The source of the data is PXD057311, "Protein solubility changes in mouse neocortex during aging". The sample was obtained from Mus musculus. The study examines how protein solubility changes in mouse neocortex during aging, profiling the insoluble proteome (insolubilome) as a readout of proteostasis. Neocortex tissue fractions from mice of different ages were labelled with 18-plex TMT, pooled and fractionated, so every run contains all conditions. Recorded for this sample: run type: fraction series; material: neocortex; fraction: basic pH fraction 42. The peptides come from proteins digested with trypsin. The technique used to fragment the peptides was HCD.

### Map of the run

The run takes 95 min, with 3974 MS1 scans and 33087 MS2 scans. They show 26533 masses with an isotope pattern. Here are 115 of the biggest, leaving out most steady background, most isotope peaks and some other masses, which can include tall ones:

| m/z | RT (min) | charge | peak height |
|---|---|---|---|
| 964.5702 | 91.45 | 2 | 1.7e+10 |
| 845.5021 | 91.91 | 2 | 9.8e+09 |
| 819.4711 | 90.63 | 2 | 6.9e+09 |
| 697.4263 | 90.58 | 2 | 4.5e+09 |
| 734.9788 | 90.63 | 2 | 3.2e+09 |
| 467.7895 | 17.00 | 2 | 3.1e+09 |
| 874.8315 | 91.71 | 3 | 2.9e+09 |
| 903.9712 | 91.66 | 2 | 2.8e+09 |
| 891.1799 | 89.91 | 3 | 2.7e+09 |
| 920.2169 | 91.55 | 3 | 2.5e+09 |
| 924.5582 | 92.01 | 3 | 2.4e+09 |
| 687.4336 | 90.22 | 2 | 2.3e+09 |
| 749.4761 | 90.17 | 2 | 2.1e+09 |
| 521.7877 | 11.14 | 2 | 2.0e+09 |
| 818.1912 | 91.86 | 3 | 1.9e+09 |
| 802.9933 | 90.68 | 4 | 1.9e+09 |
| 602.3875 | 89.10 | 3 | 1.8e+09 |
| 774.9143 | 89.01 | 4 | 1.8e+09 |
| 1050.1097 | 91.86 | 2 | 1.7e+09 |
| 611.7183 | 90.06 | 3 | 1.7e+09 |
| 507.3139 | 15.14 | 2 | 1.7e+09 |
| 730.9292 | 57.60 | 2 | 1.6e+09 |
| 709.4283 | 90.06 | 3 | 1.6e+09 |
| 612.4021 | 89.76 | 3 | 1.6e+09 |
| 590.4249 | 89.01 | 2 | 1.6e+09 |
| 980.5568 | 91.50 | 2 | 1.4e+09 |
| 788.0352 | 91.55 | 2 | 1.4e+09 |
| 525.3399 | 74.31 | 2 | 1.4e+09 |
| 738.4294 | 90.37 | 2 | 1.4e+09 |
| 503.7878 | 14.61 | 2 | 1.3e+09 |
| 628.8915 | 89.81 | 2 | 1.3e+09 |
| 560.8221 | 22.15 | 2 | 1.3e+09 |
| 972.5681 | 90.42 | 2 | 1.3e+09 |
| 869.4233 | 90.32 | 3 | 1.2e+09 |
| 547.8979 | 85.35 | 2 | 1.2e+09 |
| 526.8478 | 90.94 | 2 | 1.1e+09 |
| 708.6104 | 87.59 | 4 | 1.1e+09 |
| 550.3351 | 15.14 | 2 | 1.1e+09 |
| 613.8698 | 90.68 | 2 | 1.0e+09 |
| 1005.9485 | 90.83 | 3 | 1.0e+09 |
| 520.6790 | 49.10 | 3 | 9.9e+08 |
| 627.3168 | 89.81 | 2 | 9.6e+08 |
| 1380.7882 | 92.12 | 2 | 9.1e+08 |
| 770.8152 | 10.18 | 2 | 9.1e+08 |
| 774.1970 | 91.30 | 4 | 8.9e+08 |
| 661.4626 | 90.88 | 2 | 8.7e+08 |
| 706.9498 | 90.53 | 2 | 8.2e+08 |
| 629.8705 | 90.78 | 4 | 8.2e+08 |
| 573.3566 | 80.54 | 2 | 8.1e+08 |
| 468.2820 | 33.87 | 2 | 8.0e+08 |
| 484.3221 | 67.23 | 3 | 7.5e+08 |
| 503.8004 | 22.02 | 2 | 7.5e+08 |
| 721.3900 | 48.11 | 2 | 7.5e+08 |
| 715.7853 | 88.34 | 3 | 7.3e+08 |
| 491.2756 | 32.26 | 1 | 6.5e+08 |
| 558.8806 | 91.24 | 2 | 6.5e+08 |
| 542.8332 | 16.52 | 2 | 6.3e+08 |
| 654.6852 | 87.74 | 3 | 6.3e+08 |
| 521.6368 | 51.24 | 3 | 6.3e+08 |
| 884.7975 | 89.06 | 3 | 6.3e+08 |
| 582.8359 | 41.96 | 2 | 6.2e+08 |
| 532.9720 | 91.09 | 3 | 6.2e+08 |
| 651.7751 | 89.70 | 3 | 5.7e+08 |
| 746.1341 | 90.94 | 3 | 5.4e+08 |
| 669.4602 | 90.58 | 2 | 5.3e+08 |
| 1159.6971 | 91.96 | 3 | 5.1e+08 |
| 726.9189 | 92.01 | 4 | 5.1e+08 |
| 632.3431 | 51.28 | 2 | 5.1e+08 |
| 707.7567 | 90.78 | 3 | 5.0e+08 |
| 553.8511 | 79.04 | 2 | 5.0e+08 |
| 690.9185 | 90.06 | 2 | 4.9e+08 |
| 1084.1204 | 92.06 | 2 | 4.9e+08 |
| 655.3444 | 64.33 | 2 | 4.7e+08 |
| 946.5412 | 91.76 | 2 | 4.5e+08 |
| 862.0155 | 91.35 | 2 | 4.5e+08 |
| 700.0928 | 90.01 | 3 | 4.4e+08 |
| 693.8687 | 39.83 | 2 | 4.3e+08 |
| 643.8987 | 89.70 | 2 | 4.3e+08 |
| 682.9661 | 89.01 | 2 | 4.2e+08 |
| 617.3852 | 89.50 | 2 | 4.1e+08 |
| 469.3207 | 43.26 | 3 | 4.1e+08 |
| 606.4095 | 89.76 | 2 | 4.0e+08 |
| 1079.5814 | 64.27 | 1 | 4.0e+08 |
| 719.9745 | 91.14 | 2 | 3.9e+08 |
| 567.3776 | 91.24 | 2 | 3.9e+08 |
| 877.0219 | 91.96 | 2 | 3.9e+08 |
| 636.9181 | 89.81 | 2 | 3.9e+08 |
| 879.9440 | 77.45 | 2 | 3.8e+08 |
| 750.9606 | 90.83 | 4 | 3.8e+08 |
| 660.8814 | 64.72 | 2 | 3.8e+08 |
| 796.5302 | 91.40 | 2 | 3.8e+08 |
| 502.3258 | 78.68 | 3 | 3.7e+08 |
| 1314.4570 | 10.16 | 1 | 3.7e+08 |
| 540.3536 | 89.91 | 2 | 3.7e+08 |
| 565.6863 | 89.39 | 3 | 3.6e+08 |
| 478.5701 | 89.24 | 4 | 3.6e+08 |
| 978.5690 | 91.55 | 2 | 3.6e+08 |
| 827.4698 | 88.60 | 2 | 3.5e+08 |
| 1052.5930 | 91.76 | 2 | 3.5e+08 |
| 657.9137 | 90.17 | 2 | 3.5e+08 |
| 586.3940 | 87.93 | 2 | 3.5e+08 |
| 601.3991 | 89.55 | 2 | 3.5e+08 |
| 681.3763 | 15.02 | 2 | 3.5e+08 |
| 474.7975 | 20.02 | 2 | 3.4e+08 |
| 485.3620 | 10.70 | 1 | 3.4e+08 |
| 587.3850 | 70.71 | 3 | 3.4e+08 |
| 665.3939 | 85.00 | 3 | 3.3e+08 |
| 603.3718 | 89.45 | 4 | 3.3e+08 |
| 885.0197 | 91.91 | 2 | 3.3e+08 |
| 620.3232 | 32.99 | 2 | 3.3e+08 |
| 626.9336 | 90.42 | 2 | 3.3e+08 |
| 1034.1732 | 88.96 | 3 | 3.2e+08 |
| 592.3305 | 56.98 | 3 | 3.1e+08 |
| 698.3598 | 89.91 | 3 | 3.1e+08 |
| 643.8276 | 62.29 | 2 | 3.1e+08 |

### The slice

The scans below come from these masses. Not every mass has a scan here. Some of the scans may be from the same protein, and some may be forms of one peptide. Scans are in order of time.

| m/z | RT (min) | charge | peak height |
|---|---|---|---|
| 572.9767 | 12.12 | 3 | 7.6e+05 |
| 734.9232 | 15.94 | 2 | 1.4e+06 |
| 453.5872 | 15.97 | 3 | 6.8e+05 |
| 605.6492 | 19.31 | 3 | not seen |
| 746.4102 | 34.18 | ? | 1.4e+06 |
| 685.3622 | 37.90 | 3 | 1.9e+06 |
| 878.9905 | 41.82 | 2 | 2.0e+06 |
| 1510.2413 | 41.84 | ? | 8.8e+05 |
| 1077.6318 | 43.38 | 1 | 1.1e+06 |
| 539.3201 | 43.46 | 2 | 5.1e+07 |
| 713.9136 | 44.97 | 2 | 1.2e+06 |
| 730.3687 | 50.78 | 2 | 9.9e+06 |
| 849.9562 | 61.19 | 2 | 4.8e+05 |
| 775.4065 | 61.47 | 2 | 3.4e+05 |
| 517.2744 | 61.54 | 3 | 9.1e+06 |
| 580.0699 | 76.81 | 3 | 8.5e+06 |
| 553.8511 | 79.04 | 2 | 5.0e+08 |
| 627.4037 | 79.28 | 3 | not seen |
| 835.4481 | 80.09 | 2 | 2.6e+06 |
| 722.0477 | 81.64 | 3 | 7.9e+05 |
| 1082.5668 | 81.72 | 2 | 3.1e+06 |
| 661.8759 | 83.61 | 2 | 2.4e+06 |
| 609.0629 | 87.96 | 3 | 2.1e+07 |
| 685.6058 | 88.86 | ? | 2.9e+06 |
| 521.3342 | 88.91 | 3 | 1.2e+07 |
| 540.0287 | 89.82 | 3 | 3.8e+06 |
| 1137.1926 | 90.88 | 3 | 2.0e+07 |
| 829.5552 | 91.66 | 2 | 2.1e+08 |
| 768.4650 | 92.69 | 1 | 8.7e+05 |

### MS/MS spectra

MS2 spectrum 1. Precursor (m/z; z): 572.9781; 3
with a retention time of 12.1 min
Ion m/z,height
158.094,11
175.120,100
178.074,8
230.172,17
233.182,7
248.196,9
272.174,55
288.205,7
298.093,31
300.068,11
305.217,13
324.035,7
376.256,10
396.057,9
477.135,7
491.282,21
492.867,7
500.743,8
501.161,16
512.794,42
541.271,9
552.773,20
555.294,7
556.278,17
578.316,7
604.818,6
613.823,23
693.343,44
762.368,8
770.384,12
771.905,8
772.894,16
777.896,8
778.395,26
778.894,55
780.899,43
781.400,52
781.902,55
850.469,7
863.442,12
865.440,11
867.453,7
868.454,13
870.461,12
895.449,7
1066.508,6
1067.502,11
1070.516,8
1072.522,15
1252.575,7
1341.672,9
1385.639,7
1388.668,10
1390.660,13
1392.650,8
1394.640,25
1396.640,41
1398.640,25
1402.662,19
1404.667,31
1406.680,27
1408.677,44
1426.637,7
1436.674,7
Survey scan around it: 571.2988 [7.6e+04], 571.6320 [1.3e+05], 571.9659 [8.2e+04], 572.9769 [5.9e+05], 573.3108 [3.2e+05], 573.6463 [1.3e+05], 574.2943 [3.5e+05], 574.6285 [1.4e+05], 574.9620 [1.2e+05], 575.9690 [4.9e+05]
Putative peptide: (+304.21)-ADSDSSQK(+304.21)DR (confidence 99%)
Source protein: Rho guanine nucleotide exchange factor 2 (Arhgef2, Q60875)
Peak identities:
175.12  y1
693.34  b4
512.79  y6²⁺
613.82  y8²⁺
491.28  b2
305.22  cleaved tag
158.09  y1-NH3
376.26  b1
1341.67  y9
762.37  b5-H2O
771.91  b9²⁺
578.32  b3
604.82  y8-H2O²⁺

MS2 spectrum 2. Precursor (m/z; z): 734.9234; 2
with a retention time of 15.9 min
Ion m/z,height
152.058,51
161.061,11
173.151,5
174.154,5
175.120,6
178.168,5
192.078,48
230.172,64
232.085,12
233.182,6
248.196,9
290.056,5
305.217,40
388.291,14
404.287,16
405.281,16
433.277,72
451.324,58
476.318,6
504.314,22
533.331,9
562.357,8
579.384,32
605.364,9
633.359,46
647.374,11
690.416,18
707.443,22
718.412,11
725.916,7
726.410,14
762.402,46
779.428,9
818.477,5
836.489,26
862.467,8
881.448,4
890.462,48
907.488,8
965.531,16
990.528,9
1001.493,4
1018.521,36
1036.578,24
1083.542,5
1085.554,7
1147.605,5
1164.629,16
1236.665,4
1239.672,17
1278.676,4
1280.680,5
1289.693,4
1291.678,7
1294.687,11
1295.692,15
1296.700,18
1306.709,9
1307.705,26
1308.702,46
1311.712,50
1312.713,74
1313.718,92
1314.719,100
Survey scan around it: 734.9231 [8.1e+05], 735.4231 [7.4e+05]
Putative peptide: (+304.21)-QAEEQQK(+304.21) (confidence 99%)
Source protein: Tyrosine-protein phosphatase non-receptor type 23 (Ptpn23, Q6PB44) (or a close relative)
Peak identities:
433.28  b1
451.32  y1
890.46  b5
762.40  b4
633.36  b3
305.22  cleaved tag
1018.52  b6
579.38  y2
836.49  y4
1036.58  y6
707.44  y3
504.31  b2
690.42  y3-NH3
405.28  a1
965.53  y5
726.41  parent-NH3²⁺
605.36  a3
990.53  a6
862.47  a5
562.36  y2-NH3
725.92  parent-H2O²⁺
476.32  a2
818.48  y4-H2O
1001.49  b6-NH3

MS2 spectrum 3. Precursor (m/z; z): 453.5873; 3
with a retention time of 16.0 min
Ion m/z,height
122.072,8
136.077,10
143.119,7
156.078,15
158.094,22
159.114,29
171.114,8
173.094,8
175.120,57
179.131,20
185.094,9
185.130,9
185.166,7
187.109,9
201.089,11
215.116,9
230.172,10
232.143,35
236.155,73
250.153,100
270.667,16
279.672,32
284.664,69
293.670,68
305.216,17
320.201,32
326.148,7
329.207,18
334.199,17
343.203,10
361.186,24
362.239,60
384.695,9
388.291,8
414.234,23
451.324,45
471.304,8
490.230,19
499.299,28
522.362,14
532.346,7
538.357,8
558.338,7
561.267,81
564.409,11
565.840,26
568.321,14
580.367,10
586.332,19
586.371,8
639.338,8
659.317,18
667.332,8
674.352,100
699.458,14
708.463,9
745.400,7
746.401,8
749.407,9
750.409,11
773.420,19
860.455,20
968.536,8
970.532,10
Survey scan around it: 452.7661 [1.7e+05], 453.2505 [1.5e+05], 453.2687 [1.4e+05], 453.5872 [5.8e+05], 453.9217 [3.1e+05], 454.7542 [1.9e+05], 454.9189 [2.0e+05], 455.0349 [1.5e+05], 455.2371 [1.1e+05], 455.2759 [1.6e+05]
Putative peptide: (+304.21)-GHSVLAEEGR (confidence 99%)
Source protein: Glutamate rich 3 (Erich3, F6QRE9)
Peak identities:
674.35  y6
250.15  b2²⁺
561.27  y5
284.66  b3-H2O²⁺
293.67  b3²⁺
362.24  b1
175.12  y1
232.14  y2
159.11  int. SV-CO
499.30  b2
361.19  y3
158.09  y1-NH3
860.46  y8
773.42  y7
490.23  y4
586.33  b3
334.20  b4-H2O²⁺
305.22  cleaved tag
568.32  b3-H2O
201.09  int. AE
343.20  b4²⁺
187.11  int. SV
215.12  y2-NH3
185.13  int. LA
471.30  a2
173.09  int. AE-CO
558.34  a3

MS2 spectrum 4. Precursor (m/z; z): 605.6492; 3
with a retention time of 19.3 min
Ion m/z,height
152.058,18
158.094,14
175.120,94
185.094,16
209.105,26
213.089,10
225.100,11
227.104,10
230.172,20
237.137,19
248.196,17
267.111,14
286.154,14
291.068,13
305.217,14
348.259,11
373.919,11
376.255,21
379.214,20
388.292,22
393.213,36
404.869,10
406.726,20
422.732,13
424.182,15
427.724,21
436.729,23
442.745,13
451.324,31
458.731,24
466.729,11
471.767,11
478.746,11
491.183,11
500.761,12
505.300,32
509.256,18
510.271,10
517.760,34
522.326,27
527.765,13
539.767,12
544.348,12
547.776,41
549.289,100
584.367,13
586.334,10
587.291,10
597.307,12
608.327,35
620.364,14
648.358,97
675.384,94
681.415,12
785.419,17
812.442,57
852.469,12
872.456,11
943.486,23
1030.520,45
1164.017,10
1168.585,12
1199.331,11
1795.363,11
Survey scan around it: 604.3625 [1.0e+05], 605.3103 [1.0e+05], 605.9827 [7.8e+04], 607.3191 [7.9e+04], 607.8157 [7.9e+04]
Putative peptide: (+304.21)-EDVHSMHASTLQR (confidence 99%)
Source protein: Storkhead-box protein 2 (Stox2, Q499E5)
Peak identities:
549.29  b2
648.36  b3
175.12  y1
675.38  y6
812.44  y7
1030.52  y9
393.21  b4²⁺
209.11  int. HA
436.73  b5²⁺
943.49  y8
427.72  b5-H2O²⁺
406.73  y7²⁺
237.14  int. VH
785.42  b4
158.09  y1-NH3
305.22  cleaved tag
620.36  a3
286.15  y2-NH3
872.46  b5
225.10  int. HS
586.33  y5-H2O

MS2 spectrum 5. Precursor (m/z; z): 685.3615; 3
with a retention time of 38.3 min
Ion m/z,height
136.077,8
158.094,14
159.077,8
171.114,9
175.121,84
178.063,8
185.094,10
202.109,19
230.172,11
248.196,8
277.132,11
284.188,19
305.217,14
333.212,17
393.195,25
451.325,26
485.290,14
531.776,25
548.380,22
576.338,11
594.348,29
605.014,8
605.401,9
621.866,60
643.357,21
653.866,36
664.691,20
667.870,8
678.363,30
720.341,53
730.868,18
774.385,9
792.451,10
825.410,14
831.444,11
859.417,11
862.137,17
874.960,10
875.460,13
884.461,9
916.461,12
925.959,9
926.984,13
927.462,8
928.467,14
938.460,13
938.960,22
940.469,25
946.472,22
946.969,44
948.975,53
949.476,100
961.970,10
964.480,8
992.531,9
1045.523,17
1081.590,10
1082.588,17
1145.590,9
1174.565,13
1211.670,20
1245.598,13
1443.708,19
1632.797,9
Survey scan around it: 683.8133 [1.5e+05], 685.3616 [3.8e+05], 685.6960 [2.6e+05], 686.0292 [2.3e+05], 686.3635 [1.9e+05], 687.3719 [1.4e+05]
Putative peptide: (+304.21)-TTSPTAESVRPTESMR (confidence 99%)
Source protein: Hormone-sensitive lipase (Lipe, P54310)
Peak identities:
175.12  y1
720.34  y6
594.35  b3
393.20  y3
531.78  y9²⁺
1443.71  y13-NH3
730.87  y13²⁺
1045.52  y9-NH3
158.09  y1-NH3
305.22  cleaved tag
1174.57  y10-NH3
875.46  b14²⁺+i
1245.60  y11-NH3
859.42  y7-NH3
576.34  b3-H2O
831.44  b13²⁺
792.45  b5
874.96  b14²⁺
774.39  y14²⁺
992.53  b7
667.87  b10²⁺

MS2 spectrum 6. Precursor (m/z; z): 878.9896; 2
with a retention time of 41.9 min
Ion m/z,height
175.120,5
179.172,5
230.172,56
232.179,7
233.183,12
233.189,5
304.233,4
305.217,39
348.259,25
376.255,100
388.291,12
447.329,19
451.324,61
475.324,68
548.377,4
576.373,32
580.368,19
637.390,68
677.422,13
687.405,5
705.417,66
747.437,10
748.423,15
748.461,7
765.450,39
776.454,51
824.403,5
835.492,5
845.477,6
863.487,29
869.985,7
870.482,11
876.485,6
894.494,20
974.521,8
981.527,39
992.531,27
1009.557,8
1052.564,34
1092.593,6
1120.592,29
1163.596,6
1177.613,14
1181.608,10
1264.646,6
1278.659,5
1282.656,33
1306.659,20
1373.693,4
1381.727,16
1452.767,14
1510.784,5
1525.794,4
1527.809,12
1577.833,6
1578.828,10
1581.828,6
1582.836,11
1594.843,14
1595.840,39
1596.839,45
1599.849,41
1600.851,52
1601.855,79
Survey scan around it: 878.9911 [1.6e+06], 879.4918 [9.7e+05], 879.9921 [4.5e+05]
Putative peptide: (+304.21)-AVTEASEQGEK(+304.21) (confidence 99%)
Source protein: EH domain-binding protein 1 (Ehbp1, Q69ZW3)
Peak identities:
376.26  b1
475.32  b2
637.39  y3
705.42  b4
451.32  y1
776.45  b5
765.45  y4
305.22  cleaved tag
981.53  y6
1052.56  y7
1282.66  y9
576.37  b3
1120.59  b8
863.49  b6
992.53  b7
348.26  a1
1306.66  b10
894.49  y5
580.37  y2
447.33  a2
1381.73  y10
748.42  y4-NH3
1177.61  b9
677.42  a4
870.48  parent-NH3²⁺
1181.61  y8
747.44  y4-H2O
974.52  b7-H2O
869.99  parent-H2O²⁺
748.46  a5
845.48  b6-H2O
876.49  y5-H2O
1163.60  y8-H2O
1264.65  y9-H2O
1092.59  a8
1278.66  a10
687.41  b4-H2O
835.49  a6
548.38  a3

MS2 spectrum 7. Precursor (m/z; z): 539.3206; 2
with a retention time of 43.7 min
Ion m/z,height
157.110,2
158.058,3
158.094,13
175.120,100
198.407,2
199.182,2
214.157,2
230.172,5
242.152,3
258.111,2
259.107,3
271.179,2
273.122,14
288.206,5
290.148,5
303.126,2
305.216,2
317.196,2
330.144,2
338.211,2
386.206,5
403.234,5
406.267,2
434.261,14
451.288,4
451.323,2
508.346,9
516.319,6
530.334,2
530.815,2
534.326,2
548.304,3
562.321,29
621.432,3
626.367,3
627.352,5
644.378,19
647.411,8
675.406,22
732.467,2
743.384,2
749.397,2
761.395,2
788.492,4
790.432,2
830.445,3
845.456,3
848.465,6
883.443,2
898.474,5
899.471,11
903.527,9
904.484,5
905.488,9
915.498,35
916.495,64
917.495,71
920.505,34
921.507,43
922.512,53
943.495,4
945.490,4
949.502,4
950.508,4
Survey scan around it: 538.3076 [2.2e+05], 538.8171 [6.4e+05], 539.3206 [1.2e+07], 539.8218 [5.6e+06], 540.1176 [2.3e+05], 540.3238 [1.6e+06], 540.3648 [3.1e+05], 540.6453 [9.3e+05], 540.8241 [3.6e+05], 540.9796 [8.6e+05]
Putative peptide: (+304.21)-EAGLDLR (confidence 98%)
Source protein: Phosphatidylinositol 4,5-bisphosphate 3-kinase catalytic subunit beta isoform (Pik3cb, Q8BTI9)
Peak identities:
175.12  y1
562.32  b3
675.41  b4
644.38  y6
434.26  b1
158.09  y1-NH3
903.53  b6
647.41  a4
516.32  y4
403.23  y3
627.35  y6-NH3
288.21  y2
386.21  y3-NH3
242.15  int. AGL
626.37  y6-H2O
790.43  b5
305.22  cleaved tag
271.18  y2-NH3
534.33  a3
157.11  y1-H2O
406.27  a1

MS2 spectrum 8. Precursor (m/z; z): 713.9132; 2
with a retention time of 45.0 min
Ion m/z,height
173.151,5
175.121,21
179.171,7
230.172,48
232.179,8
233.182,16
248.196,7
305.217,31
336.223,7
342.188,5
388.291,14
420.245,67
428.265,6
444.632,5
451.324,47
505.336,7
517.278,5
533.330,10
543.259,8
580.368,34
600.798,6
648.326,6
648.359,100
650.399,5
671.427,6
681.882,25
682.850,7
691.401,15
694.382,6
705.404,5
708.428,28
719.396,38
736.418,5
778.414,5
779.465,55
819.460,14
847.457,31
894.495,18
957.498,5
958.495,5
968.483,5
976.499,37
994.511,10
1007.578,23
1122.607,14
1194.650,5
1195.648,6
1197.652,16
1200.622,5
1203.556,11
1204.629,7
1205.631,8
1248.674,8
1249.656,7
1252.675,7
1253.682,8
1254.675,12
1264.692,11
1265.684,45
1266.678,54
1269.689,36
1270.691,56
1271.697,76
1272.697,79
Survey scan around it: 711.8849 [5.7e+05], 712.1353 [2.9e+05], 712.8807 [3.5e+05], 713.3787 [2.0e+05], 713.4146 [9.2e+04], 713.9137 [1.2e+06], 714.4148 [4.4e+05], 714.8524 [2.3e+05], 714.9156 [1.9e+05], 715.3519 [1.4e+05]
Putative peptide: (+304.21)-DLDAQEK(+304.21) (confidence 99%)
Source protein: EH domain-binding protein 1 (Ehbp1, Q69ZW3)
Peak identities:
648.36  b3
420.25  b1
779.47  y4
451.32  y1
719.40  b4
976.50  b6
580.37  y2
305.22  cleaved tag
847.46  b5
708.43  y3
1007.58  y6
894.50  y5
691.40  y3-NH3
819.46  a5
533.33  b2
505.34  a2
705.40  parent-NH3²⁺
958.50  b6-H2O

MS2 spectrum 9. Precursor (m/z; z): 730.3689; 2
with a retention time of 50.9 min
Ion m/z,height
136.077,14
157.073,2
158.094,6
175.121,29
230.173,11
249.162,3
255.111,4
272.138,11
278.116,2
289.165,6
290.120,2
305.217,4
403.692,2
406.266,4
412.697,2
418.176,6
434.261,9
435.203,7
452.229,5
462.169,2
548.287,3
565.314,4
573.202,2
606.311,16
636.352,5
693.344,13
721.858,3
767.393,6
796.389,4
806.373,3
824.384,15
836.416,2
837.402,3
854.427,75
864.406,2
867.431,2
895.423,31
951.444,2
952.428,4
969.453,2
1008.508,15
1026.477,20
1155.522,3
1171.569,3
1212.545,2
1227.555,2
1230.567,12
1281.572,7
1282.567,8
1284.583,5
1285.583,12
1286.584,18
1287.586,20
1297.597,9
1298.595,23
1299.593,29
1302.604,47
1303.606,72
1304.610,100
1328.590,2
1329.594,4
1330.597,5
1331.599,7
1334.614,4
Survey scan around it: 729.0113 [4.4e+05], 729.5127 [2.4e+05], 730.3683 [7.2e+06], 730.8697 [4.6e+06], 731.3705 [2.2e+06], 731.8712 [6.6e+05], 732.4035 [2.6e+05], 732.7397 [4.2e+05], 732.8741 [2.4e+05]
Putative peptide: (+304.21)-EGDSMALYNR (confidence 99%)
Source protein: Ryanodine receptor 2 (Ryr2, E9Q401)
Peak identities:
854.43  y7
895.42  b6
175.12  y1
1026.48  y9
606.31  b3
1008.51  b7
824.38  b5
136.08  imm. Y
693.34  b4
272.14  y2-NH3
434.26  b1
435.20  y3-NH3
767.39  y6
289.17  y2
158.09  y1-NH3
636.35  y5
452.23  y3
952.43  y8-NH3
796.39  a5
565.31  y4
305.22  cleaved tag
406.27  a1
837.40  y7-NH3
721.86  parent-NH3²⁺
548.29  y4-NH3
806.37  b5-H2O
1171.57  b8
290.12  int. SMA
867.43  a6
951.44  y8-H2O
969.45  y8
836.42  y7-H2O
278.12  int. YN

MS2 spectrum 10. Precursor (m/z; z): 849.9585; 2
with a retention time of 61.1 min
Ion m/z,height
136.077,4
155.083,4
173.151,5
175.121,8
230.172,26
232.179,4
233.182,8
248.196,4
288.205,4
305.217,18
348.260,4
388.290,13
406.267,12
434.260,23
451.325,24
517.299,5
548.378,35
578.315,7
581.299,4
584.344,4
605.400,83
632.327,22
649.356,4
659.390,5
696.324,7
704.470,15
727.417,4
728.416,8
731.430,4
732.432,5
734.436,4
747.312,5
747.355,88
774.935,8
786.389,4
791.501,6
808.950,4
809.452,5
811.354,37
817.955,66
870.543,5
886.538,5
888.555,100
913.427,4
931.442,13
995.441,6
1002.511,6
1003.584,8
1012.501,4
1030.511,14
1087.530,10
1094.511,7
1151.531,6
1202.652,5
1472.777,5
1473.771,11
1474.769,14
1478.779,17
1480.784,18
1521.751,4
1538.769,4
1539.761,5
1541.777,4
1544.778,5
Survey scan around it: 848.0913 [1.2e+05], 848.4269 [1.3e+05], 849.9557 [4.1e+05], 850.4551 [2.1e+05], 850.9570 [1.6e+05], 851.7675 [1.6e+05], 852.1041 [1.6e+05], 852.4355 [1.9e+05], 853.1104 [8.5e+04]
Putative peptide: (+304.21)-EM(+15.99)DDPSVGPK(+304.21) (confidence 99%)
Source protein: Splicing factor 3B subunit 2 (Sf3b2, Q3UJB0)
Peak identities:
888.56  y6
747.36  b4-CH4SO
605.40  y3
817.96  parent-CH4SO²⁺
811.35  b4
548.38  y2
451.33  y1
434.26  b1
632.33  b3-CH4SO
305.22  cleaved tag
704.47  y4
1030.51  b7-CH4SO
931.44  b6-CH4SO
406.27  a1
1087.53  b8-CH4SO
1003.58  y7
696.32  b3
1094.51  b7
791.50  y5
995.44  b6
1151.53  b8
517.30  b2-CH4SO
870.54  y6-H2O
581.30  b2
155.08  int. GP

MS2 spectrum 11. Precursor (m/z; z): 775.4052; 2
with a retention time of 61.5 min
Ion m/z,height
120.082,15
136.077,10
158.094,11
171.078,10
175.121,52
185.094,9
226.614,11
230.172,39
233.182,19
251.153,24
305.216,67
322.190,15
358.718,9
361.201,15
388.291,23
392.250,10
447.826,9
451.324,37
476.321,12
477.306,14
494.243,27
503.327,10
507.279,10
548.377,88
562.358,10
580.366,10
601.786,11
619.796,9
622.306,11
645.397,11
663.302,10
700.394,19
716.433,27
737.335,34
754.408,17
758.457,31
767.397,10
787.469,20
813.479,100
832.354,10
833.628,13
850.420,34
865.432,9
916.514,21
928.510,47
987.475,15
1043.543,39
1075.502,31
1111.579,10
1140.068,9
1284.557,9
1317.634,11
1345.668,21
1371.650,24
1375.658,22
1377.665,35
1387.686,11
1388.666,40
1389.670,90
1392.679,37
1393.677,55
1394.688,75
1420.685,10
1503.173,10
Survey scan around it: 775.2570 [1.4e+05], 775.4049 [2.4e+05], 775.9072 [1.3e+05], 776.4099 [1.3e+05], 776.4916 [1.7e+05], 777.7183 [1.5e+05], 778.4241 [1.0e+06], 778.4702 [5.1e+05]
Putative peptide: (+304.21)-SDDDIHLQFR (confidence 99%)
Source protein: Protein N-terminal glutamine amidohydrolase (Ntaq1, Q80WB5)
Peak identities:
813.48  y6
305.22  cleaved tag
175.12  y1
928.51  y7
1043.54  y8
737.34  b4
850.42  b5
494.24  b6²⁺
700.39  y5
322.19  y2
987.48  b6
120.08  imm. F
158.09  y1-NH3
622.31  b3
507.28  b2
392.25  b1

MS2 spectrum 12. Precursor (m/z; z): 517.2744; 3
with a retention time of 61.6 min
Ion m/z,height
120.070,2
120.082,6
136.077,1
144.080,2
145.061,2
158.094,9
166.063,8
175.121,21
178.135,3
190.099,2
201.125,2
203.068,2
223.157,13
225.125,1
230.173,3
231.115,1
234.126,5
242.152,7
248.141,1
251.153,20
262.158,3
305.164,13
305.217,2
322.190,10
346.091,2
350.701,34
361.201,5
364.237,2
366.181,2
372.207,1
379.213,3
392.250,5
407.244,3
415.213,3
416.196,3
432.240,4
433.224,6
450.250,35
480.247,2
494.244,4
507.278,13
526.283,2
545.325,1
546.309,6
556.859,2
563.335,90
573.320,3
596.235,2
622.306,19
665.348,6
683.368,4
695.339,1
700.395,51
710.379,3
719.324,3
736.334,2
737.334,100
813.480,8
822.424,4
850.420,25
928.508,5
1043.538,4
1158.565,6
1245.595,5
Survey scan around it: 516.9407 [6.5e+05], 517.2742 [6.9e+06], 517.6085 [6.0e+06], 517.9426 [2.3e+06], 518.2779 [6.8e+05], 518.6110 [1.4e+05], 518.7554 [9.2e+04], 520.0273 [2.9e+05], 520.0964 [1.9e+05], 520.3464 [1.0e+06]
Same neutral mass as scan 11, at another charge and at about the same time. The peaks in common include scan 11's b5, b6²⁺, y1, y2, y5, y6, y7 and y8.
Putative peptide: (+304.21)-SDDDIHLQFR (confidence 99%)
Source protein: Protein N-terminal glutamine amidohydrolase (Ntaq1, Q80WB5)
Peak identities:
737.33  b4
563.34  y4
700.40  y5
450.25  y3
350.70  y5²⁺
850.42  b5
175.12  y1
251.15  int. IH
622.31  b3
305.16  y2-NH3
507.28  b2
223.16  int. IH-CO
322.19  y2
158.09  y1-NH3
813.48  y6
242.15  int. LQ
433.22  y3-NH3
1158.57  y9
546.31  y4-NH3
120.08  imm. F
392.25  b1
928.51  y7
822.42  a5
683.37  y5-NH3
494.24  b6²⁺
1043.54  y8
432.24  y3-H2O
379.21  int. HLQ
719.32  b4-H2O
407.24  y6²⁺
364.24  int. IHL
305.22  cleaved tag
366.18  int. DIH
346.09  int. DDD
526.28  int. HLQF
545.33  y4-H2O

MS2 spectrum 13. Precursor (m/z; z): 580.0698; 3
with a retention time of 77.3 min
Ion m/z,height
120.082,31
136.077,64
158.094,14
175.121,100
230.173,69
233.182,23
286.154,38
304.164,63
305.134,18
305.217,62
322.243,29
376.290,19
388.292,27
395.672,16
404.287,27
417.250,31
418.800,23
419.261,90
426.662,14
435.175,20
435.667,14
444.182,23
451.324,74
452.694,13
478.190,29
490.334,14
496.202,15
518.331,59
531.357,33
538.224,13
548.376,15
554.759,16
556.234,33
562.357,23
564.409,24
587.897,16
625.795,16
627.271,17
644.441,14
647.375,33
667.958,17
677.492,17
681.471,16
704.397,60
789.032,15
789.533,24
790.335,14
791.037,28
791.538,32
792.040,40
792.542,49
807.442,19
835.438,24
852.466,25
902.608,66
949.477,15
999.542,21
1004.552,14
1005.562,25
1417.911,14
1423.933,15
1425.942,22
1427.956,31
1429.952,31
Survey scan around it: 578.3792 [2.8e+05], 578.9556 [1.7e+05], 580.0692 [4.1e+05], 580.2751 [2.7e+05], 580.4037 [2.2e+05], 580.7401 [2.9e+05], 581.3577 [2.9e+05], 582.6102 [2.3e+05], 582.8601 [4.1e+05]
Putative peptide: (+304.21)-VK(+304.21)PQLLK(+304.21) (confidence 98%)
Source protein: Ryanodine receptor 2 (Ryr2, E9Q401)
Peak identities:
451.32  y1
902.61  y5
305.22  cleaved tag
531.36  b4²⁺
404.29  b1
564.41  y2
418.80  b2²⁺
376.29  a1
677.49  y3
667.96  y6²⁺
587.90  b5²⁺
644.44  b6²⁺

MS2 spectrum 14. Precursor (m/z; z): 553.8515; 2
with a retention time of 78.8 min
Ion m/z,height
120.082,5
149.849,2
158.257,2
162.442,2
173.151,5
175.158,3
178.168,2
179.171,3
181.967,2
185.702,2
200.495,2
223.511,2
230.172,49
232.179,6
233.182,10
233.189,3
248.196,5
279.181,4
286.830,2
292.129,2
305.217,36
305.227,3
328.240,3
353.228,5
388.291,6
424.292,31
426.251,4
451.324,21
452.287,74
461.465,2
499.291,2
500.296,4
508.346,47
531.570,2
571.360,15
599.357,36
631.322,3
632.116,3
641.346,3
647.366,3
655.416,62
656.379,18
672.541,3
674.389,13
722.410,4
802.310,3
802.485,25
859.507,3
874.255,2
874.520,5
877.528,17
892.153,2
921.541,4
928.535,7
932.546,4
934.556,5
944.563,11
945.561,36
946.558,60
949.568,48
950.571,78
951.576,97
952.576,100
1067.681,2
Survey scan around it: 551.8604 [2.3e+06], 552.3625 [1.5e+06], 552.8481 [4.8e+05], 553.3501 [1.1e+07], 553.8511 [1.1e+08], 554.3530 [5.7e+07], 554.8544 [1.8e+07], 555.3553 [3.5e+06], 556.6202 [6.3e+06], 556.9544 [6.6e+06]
Putative peptide: (+42.01)-LLRSSGK(+304.21) (confidence 50%); alternatively (+42.01)-LIRSSGK(+304.21) (confidence 50%)
Source protein: Bone morphogenetic protein receptor type-1B (Bmpr1b, P36898) (or a close relative)
Peak identities, assuming the first:
508.35  y2
599.36  b5
305.22  cleaved tag
451.32  y1
656.38  b6
571.36  a5

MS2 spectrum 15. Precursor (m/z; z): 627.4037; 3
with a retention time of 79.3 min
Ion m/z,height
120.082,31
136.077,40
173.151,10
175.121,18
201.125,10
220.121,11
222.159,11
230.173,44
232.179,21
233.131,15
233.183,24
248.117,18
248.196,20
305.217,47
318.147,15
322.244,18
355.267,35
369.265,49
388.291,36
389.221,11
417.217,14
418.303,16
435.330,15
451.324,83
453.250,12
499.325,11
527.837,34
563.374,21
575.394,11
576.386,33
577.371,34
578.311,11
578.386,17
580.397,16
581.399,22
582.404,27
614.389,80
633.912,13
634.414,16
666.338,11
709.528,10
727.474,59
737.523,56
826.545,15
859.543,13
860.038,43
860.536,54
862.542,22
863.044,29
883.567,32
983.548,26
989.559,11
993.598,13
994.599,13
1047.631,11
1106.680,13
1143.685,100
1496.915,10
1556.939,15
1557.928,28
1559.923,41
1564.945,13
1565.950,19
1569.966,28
Putative peptide: (+304.21)-K(+304.21)PYGVLYK(+304.21) (confidence 99%)
Source protein: Ribosome production factor 2 homolog (Rpf2, Q9JJ80)
Peak identities:
1143.69  y7
451.32  y1
614.39  y2
727.47  y3
737.52  b1
369.27  b1²⁺
305.22  cleaved tag
136.08  imm. Y
577.37  b5²⁺
527.84  b4²⁺
883.57  y5
634.41  b6²⁺+i
826.55  y4
318.15  int. PYG
417.22  int. PYGV
633.91  b6²⁺
499.33  b3²⁺
709.53  a1

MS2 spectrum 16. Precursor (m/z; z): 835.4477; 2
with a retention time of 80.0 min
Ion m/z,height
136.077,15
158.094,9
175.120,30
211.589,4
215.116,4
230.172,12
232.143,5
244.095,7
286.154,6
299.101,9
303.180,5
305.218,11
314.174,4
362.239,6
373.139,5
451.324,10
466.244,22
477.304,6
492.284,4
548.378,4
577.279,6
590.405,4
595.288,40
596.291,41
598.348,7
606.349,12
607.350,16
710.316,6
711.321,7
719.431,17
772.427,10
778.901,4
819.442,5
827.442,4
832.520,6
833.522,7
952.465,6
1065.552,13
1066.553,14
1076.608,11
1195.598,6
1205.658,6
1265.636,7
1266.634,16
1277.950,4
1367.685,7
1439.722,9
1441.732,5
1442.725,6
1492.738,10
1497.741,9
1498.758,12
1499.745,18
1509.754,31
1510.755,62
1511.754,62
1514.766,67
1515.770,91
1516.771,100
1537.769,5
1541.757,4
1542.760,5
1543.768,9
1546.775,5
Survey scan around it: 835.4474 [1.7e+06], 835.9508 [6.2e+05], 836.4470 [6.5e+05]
Putative peptide: (+304.21)-TAELLQDEYAGR (confidence 99%)
Source protein: Protein misato homolog 1 (Msto1, Q2YDW2)
Peak identities:
595.29  y5
175.12  y1
466.24  y4
719.43  b4
136.08  imm. Y
606.35  b3
305.22  cleaved tag
158.09  y1-NH3
477.30  b2
832.52  b5
577.28  y5-H2O
286.15  y3-NH3
710.32  y6
232.14  y2
373.14  int. QDE
303.18  y3
215.12  y2-NH3
314.17  int. AEL

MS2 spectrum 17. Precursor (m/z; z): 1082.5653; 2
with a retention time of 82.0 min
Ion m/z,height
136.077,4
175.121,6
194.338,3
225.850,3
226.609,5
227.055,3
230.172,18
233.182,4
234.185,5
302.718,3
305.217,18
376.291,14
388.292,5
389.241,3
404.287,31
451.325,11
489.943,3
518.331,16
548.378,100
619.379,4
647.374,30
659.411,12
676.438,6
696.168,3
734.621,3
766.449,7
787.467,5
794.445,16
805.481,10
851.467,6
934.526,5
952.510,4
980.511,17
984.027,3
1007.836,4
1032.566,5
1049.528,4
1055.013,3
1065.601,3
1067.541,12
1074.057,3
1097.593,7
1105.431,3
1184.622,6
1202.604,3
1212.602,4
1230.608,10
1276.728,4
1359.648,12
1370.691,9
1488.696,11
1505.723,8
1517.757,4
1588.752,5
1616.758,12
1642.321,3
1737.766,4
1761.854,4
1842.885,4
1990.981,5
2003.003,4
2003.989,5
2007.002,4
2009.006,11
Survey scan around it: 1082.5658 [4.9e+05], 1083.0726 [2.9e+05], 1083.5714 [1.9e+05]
Putative peptide: (+304.21)-VNEFGESYEEQPK(+304.21) (confidence 99%)
Source protein: Lipid scramblase CLPTM1L (Clptm1l, Q8BXA5)
Peak identities:
548.38  y2
404.29  b1
647.37  b3
305.22  cleaved tag
980.51  b6
794.45  b4
518.33  b2
376.29  a1
1616.76  b11
1067.54  b7
659.41  y3-NH3
1359.65  b9
1488.70  b10
451.33  y1
1230.61  b8
805.48  y4
1370.69  y9
766.45  a4
1097.59  y6
676.44  y3
1184.62  y7
851.47  b5
1588.75  a11
787.47  y4-H2O
934.53  y5
619.38  a3
1049.53  b7-H2O
1517.76  y10
136.08  imm. Y
1212.60  b8-H2O
952.51  a6
1074.06  parent-NH3²⁺

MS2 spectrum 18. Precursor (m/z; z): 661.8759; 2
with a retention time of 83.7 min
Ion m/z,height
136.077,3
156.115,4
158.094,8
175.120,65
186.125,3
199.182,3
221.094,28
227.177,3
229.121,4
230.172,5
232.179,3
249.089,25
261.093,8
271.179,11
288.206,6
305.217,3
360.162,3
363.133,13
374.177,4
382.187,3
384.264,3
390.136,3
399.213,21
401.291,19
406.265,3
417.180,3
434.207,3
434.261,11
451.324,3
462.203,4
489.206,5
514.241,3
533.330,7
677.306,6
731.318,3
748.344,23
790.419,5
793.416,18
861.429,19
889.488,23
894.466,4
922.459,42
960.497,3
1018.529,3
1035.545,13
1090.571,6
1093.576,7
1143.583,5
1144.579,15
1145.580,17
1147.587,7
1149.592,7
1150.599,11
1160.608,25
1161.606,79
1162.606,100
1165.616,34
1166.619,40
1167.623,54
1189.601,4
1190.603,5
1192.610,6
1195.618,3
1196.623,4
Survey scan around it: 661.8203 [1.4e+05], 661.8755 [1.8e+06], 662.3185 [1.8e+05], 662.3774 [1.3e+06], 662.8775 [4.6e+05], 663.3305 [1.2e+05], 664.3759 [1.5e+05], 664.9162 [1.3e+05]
Putative peptide: (+304.21)-EVEMEIIR (confidence 99%)
Source protein: Storkhead-box protein 2 (Stox2, Q499E5)
Peak identities:
175.12  y1
922.46  b5
889.49  y7
401.29  y3
793.42  b4
1035.55  b6
434.26  b1
271.18  y2-NH3
158.09  y1-NH3
533.33  b2
288.21  y2
489.21  int. VEME
790.42  y6
894.47  a5
374.18  int. MEI
305.22  cleaved tag
360.16  int. VEM
384.26  y3-NH3
406.27  a1
390.14  int. EME

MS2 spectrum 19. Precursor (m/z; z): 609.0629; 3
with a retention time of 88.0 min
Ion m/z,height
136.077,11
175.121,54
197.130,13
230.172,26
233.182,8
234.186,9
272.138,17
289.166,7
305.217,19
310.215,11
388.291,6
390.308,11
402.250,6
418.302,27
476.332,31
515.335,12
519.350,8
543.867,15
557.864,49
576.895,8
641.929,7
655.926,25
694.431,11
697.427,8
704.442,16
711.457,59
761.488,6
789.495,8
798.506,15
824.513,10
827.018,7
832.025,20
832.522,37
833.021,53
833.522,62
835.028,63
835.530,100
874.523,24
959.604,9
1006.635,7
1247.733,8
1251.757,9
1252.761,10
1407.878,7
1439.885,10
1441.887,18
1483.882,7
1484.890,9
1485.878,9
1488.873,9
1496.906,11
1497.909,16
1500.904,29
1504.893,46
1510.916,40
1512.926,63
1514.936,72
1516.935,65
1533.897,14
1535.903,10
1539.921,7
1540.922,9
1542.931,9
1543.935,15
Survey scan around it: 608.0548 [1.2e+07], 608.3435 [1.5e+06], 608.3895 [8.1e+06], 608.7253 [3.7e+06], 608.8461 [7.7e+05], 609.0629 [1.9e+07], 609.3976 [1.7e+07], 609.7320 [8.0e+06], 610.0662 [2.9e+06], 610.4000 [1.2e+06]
Putative peptide: (+304.21)-ITK(+304.21)YPVLINR (confidence 99%)
Source protein: Rho guanine nucleotide exchange factor 2 (Arhgef2, Q60875)
Peak identities:
711.46  y6
175.12  y1
557.86  b4²⁺
476.33  b3²⁺
418.30  b1
655.93  b6²⁺
874.52  y7
305.22  cleaved tag
272.14  y2-NH3
704.44  y9²⁺
515.34  y4
390.31  a1
136.08  imm. Y
694.43  y6-NH3
310.22  int. PVL
519.35  b2
697.43  int. TK(+304.21)Y
289.17  y2
1407.88  y9
402.25  y3

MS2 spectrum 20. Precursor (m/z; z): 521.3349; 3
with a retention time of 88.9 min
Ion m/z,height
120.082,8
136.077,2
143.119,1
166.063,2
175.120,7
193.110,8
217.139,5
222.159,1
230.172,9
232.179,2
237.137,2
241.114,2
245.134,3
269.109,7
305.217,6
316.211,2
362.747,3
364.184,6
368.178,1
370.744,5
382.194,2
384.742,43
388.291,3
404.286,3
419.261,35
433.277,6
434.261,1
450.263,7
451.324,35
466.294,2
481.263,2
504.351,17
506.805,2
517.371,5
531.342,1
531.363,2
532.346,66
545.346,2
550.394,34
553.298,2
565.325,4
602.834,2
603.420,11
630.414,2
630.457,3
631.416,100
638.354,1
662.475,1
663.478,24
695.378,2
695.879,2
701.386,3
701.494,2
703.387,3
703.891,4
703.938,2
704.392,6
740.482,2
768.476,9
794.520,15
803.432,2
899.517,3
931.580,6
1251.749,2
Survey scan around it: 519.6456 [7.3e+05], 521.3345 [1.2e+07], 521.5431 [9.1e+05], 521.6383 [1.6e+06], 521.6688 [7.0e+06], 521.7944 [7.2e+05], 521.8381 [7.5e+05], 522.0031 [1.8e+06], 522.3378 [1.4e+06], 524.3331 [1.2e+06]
Putative peptide: (+304.21)-NIVHMLVK(+304.21) (confidence 99%)
Source protein: Kinesin-associated protein 3 (Kifap3, P70188)
Peak identities:
631.42  b3
532.35  b2
384.74  b4²⁺
419.26  b1
451.32  y1
550.39  y2
663.48  y3
504.35  a2
794.52  y4
603.42  a3
768.48  b4
269.11  int. HM
450.26  b5²⁺
305.22  cleaved tag
931.58  y5
217.14  int. ML-CO
899.52  b5
245.13  int. ML
466.29  y5²⁺
241.11  int. HM-CO
382.19  int. HML
506.81  b6²⁺
481.26  int. IVHM
740.48  a4
237.14  int. VH
368.18  int. VHM

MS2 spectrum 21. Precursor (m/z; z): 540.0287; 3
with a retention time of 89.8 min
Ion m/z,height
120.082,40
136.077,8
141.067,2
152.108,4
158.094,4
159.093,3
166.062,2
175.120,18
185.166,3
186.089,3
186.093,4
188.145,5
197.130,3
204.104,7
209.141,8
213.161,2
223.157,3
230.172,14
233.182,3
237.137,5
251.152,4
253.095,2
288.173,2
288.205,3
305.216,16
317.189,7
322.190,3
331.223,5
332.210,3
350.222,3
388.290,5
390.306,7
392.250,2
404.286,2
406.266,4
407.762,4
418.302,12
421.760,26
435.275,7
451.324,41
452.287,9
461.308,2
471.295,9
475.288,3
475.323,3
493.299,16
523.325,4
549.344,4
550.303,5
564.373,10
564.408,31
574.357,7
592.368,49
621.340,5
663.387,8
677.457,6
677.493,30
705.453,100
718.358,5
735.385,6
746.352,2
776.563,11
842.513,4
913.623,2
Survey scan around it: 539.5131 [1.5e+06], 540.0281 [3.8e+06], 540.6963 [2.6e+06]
Putative peptide: (+304.21)-TSVLHVLIK(+304.21) (confidence 99%)
Source protein: Pyruvate dehydrogenase phosphatase regulatory subunit, mitochondrial (Pdpr, Q7TSQ8)
Peak identities:
705.45  b4
592.37  b3
451.32  y1
564.41  y2
677.49  y3
421.76  b5²⁺
493.30  b2
305.22  cleaved tag
776.56  y4
564.37  a3
471.30  b6²⁺
209.14  int. HV-CO
574.36  b3-H2O
677.46  a4
237.14  int. HV
406.27  b1
251.15  int. LH
842.51  b5
223.16  int. LH-CO
185.17  int. VL-CO
475.29  b2-H2O
350.22  int. VLH
213.16  int. VL
913.62  y5

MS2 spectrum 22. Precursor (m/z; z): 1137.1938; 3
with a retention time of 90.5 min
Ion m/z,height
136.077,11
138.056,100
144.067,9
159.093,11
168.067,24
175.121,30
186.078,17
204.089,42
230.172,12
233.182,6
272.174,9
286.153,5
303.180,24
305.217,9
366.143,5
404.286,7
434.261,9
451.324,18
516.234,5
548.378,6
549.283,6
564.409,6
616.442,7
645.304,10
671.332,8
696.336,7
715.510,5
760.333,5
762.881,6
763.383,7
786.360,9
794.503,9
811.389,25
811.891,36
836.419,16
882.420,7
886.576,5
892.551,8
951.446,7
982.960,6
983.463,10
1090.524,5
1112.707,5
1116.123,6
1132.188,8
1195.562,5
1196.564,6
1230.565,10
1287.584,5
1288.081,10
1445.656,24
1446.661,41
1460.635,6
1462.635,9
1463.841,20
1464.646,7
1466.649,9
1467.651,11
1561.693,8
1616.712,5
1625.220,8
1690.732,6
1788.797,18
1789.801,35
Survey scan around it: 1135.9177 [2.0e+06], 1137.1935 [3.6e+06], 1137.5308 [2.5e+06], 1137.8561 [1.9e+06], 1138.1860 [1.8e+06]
Putative peptide: (+304.21)-ETWDDRWVNDVEDSYGQQWTYEQR (confidence 90%)
Source protein: Sodium/potassium-transporting ATPase subunit alpha-1 (Atp1a1, Q8VDN2)
Peak identities:
1446.66  y11+i
811.89  b10²⁺+i
1789.80  y14+i
175.12  y1
811.39  b10²⁺
303.18  y2
1445.66  y11
1788.80  y14
836.42  b4
159.09  imm. W
136.08  imm. Y
1288.08  y20²⁺+i
983.46  b13²⁺+i
434.26  b1
305.22  cleaved tag
696.34  y5
951.45  b5
882.42  y6
982.96  b13²⁺
1196.56  y9+i
286.15  y2-NH3
1195.56  y9
1090.52  b6-NH3
1287.58  y20²⁺

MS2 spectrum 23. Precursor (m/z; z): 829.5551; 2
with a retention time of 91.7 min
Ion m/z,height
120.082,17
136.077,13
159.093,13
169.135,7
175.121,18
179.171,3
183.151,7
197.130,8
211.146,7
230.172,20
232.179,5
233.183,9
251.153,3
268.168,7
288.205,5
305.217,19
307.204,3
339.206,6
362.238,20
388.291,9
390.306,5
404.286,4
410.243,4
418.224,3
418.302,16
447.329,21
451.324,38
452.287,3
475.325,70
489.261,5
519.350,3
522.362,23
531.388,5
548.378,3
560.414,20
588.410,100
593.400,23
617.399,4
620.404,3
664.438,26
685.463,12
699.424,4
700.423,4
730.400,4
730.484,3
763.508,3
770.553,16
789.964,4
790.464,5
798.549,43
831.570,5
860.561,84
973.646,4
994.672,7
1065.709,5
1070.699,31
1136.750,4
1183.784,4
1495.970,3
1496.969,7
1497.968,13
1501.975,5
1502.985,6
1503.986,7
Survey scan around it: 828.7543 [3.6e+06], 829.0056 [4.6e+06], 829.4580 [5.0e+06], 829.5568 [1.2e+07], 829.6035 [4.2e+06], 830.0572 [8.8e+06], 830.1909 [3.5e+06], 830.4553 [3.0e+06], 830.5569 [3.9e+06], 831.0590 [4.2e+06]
Putative peptide: (+304.21)-GLLPIPVAAAK(+304.21) (confidence 99%)
Source protein: Calcium uptake protein 3, mitochondrial (Micu3, Q9CTY5)
Peak identities:
588.41  b3
860.56  y6
475.33  b2
798.55  b5
451.32  y1
1070.70  y8
664.44  y4
593.40  y3
522.36  y2
447.33  a2
362.24  b1
560.41  a3
305.22  cleaved tag
770.55  a5
685.46  b4
197.13  int. PV
183.15  int. LP-CO
268.17  int. PVA
169.14  int. PV-CO
994.67  b7
211.15  int. LP
339.21  int. PVAA
1065.71  b8
410.24  int. PVAAA
1136.75  b9
1183.78  y9
973.65  y7
763.51  y5

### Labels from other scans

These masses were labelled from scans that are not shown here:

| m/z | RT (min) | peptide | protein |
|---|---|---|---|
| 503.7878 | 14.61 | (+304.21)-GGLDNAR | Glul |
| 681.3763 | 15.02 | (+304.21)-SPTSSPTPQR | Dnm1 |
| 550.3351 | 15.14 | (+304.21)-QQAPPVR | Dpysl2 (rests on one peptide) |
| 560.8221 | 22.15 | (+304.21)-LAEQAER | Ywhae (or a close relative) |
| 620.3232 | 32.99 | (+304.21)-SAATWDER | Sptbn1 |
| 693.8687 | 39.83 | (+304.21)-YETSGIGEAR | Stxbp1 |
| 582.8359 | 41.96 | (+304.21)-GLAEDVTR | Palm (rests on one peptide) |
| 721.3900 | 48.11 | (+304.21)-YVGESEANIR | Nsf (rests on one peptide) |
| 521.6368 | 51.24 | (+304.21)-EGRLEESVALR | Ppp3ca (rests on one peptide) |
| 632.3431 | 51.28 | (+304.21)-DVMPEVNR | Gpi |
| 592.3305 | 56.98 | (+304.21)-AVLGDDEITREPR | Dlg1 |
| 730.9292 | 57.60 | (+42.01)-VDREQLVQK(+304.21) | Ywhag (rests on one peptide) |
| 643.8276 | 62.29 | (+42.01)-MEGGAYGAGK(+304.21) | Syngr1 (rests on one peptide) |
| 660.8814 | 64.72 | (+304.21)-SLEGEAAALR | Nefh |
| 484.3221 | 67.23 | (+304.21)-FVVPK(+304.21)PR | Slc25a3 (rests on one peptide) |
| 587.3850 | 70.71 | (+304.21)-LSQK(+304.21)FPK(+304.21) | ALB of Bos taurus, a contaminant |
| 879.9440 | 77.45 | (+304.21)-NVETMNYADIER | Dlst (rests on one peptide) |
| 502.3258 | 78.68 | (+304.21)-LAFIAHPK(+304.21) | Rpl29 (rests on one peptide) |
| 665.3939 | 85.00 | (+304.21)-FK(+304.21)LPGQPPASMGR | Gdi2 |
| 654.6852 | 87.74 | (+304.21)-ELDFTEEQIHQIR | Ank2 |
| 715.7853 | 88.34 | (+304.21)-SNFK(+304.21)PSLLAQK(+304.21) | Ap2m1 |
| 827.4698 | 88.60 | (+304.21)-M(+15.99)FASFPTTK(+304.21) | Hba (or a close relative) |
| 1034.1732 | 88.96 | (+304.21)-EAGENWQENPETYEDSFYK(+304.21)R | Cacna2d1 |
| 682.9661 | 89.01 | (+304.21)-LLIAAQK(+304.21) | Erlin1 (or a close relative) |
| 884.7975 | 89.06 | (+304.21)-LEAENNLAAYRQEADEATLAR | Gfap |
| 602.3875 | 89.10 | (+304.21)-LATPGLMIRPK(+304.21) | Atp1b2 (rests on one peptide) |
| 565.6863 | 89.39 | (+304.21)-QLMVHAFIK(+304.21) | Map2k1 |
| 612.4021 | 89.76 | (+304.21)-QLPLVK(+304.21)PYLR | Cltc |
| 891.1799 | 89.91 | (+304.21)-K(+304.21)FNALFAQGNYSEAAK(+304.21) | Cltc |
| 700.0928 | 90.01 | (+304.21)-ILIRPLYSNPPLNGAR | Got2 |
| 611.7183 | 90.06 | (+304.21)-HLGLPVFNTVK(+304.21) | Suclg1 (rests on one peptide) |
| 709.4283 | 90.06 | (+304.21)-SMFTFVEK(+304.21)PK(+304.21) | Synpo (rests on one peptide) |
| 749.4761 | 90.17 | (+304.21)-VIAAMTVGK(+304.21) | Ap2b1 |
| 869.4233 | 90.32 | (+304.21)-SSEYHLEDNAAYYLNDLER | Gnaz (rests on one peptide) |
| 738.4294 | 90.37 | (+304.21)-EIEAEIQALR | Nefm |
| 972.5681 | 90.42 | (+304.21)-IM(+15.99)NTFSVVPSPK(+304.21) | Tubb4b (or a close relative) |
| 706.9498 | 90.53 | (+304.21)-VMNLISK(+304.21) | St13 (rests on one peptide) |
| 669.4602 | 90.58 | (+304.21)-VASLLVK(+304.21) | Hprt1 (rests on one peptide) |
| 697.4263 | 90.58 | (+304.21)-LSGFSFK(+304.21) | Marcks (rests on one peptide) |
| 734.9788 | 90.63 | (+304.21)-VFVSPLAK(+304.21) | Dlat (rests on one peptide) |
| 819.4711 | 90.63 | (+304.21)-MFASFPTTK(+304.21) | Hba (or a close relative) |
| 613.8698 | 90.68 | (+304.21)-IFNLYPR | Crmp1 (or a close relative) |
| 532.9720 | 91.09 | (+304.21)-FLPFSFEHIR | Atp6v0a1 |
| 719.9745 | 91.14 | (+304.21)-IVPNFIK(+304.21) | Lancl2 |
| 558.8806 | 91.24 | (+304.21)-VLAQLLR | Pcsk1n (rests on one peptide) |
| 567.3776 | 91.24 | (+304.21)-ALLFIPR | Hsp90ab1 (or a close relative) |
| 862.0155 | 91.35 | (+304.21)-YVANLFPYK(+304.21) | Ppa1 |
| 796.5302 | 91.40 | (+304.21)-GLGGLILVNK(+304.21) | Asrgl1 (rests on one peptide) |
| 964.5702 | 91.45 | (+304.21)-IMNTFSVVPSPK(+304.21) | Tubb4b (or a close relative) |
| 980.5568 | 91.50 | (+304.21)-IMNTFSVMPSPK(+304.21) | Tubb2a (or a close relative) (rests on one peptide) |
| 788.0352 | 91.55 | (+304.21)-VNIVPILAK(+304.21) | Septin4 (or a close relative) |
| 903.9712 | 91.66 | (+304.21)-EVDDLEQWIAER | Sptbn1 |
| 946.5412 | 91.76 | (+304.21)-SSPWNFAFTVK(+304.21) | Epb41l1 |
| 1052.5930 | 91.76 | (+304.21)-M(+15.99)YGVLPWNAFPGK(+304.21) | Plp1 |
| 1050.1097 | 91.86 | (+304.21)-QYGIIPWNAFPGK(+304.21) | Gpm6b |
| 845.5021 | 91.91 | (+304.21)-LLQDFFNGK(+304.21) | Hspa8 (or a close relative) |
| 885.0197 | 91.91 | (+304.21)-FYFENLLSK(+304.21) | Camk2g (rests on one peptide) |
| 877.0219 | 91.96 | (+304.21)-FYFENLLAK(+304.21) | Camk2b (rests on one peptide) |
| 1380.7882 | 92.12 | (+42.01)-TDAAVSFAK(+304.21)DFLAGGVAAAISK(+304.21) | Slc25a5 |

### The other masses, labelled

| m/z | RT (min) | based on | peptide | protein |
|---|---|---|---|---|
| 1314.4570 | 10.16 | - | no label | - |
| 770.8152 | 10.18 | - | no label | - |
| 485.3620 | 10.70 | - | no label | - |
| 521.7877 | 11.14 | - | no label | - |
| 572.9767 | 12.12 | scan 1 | (+304.21)-ADSDSSQK(+304.21)DR | Arhgef2 |
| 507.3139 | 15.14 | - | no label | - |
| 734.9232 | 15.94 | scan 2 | (+304.21)-QAEEQQK(+304.21) | Ptpn23 (or a close relative) |
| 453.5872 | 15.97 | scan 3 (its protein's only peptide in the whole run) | (+304.21)-GHSVLAEEGR | Erich3 (rests on one peptide) |
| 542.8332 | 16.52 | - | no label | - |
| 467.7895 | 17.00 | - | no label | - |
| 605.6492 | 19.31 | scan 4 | (+304.21)-EDVHSMHASTLQR | Stox2 |
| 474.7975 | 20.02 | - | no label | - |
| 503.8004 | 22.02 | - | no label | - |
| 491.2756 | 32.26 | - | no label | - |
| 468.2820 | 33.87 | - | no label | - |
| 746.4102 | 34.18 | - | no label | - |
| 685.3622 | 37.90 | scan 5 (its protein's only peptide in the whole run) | (+304.21)-TTSPTAESVRPTESMR | Lipe (rests on one peptide) |
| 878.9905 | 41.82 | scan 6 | (+304.21)-AVTEASEQGEK(+304.21) | Ehbp1 |
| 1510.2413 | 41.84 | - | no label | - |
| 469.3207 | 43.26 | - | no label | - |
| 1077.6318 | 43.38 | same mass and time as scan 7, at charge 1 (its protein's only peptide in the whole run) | (+304.21)-EAGLDLR | Pik3cb (rests on one peptide) |
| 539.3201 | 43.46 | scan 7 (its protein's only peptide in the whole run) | (+304.21)-EAGLDLR | Pik3cb (rests on one peptide) |
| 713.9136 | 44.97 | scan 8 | (+304.21)-DLDAQEK(+304.21) | Ehbp1 |
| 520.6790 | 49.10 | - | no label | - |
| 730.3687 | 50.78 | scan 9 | (+304.21)-EGDSMALYNR | Ryr2 |
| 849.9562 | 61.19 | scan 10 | (+304.21)-EM(+15.99)DDPSVGPK(+304.21) | Sf3b2 |
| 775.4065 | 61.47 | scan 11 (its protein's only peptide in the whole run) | (+304.21)-SDDDIHLQFR | Ntaq1 (rests on one peptide) |
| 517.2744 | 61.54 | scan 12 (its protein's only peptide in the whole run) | (+304.21)-SDDDIHLQFR | Ntaq1 (rests on one peptide) |
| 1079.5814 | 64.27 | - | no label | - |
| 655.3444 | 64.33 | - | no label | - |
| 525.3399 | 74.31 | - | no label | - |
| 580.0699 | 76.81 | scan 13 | (+304.21)-VK(+304.21)PQLLK(+304.21) | Ryr2 |
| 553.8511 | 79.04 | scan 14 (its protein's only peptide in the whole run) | (+42.01)-LLRSSGK(+304.21) (I or L uncertain) | Bmpr1b (or a close relative) (rests on one peptide) |
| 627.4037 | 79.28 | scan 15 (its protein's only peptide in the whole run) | (+304.21)-K(+304.21)PYGVLYK(+304.21) | Rpf2 (rests on one peptide) |
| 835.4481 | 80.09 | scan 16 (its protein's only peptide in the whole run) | (+304.21)-TAELLQDEYAGR | Msto1 (rests on one peptide) |
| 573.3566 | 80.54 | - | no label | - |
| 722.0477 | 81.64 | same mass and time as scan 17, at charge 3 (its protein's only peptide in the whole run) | (+304.21)-VNEFGESYEEQPK(+304.21) | Clptm1l (rests on one peptide) |
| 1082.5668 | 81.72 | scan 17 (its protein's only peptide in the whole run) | (+304.21)-VNEFGESYEEQPK(+304.21) | Clptm1l (rests on one peptide) |
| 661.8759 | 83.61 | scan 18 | (+304.21)-EVEMEIIR | Stox2 |
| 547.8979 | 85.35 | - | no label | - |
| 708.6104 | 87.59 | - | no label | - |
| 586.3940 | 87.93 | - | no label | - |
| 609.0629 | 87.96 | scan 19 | (+304.21)-ITK(+304.21)YPVLINR | Arhgef2 |
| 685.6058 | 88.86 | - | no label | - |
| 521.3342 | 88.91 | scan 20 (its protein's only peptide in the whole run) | (+304.21)-NIVHMLVK(+304.21) | Kifap3 (rests on one peptide) |
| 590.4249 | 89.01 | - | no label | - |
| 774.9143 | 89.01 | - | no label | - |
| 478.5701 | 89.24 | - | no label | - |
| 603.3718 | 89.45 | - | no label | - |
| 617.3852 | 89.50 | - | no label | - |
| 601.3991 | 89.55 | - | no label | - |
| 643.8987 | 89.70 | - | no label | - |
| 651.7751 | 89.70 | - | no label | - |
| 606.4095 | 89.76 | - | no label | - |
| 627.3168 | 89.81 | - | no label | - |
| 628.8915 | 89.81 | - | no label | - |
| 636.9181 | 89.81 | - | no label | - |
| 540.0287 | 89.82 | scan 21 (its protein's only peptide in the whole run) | (+304.21)-TSVLHVLIK(+304.21) | Pdpr (rests on one peptide) |
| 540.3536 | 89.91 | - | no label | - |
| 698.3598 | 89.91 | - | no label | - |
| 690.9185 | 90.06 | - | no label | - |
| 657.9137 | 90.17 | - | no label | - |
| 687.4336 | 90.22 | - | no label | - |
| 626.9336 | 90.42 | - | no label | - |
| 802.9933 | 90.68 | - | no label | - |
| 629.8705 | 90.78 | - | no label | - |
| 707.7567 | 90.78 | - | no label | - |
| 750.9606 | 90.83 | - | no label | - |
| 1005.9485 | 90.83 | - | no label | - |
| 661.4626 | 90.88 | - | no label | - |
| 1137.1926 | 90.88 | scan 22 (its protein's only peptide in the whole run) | (+304.21)-ETWDDRWVNDVEDSYGQQWTYEQR | Atp1a1 (rests on one peptide) |
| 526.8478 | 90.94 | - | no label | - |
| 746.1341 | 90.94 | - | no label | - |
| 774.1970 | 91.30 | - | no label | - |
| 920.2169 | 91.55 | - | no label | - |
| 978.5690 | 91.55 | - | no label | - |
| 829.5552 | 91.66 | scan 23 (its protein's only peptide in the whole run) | (+304.21)-GLLPIPVAAAK(+304.21) | Micu3 (rests on one peptide) |
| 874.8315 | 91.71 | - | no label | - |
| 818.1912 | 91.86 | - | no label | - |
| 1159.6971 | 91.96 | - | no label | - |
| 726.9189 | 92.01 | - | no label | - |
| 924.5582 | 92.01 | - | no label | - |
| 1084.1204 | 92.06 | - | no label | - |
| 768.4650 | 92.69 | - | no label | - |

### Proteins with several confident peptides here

- Scans 1 and 19: 2 peptides of Rho guanine nucleotide exchange factor 2 (Arhgef2, Q60875). These scans cover residues 392-401 and 716-725 of its 985 residues.
- Scans 4 and 18: 2 peptides of Storkhead-box protein 2 (Stox2, Q499E5). These scans cover residues 204-216 and 309-316 of its 926 residues.
- Scans 6 and 8: 2 peptides of EH domain-binding protein 1 (Ehbp1, Q69ZW3). These scans cover residues 975-985 and 1195-1201 of its 1231 residues.
- Scans 9 and 13: 2 peptides of Ryanodine receptor 2 (Ryr2, E9Q401). These scans cover residues 2793-2802 and 3309-3315 of its 4966 residues.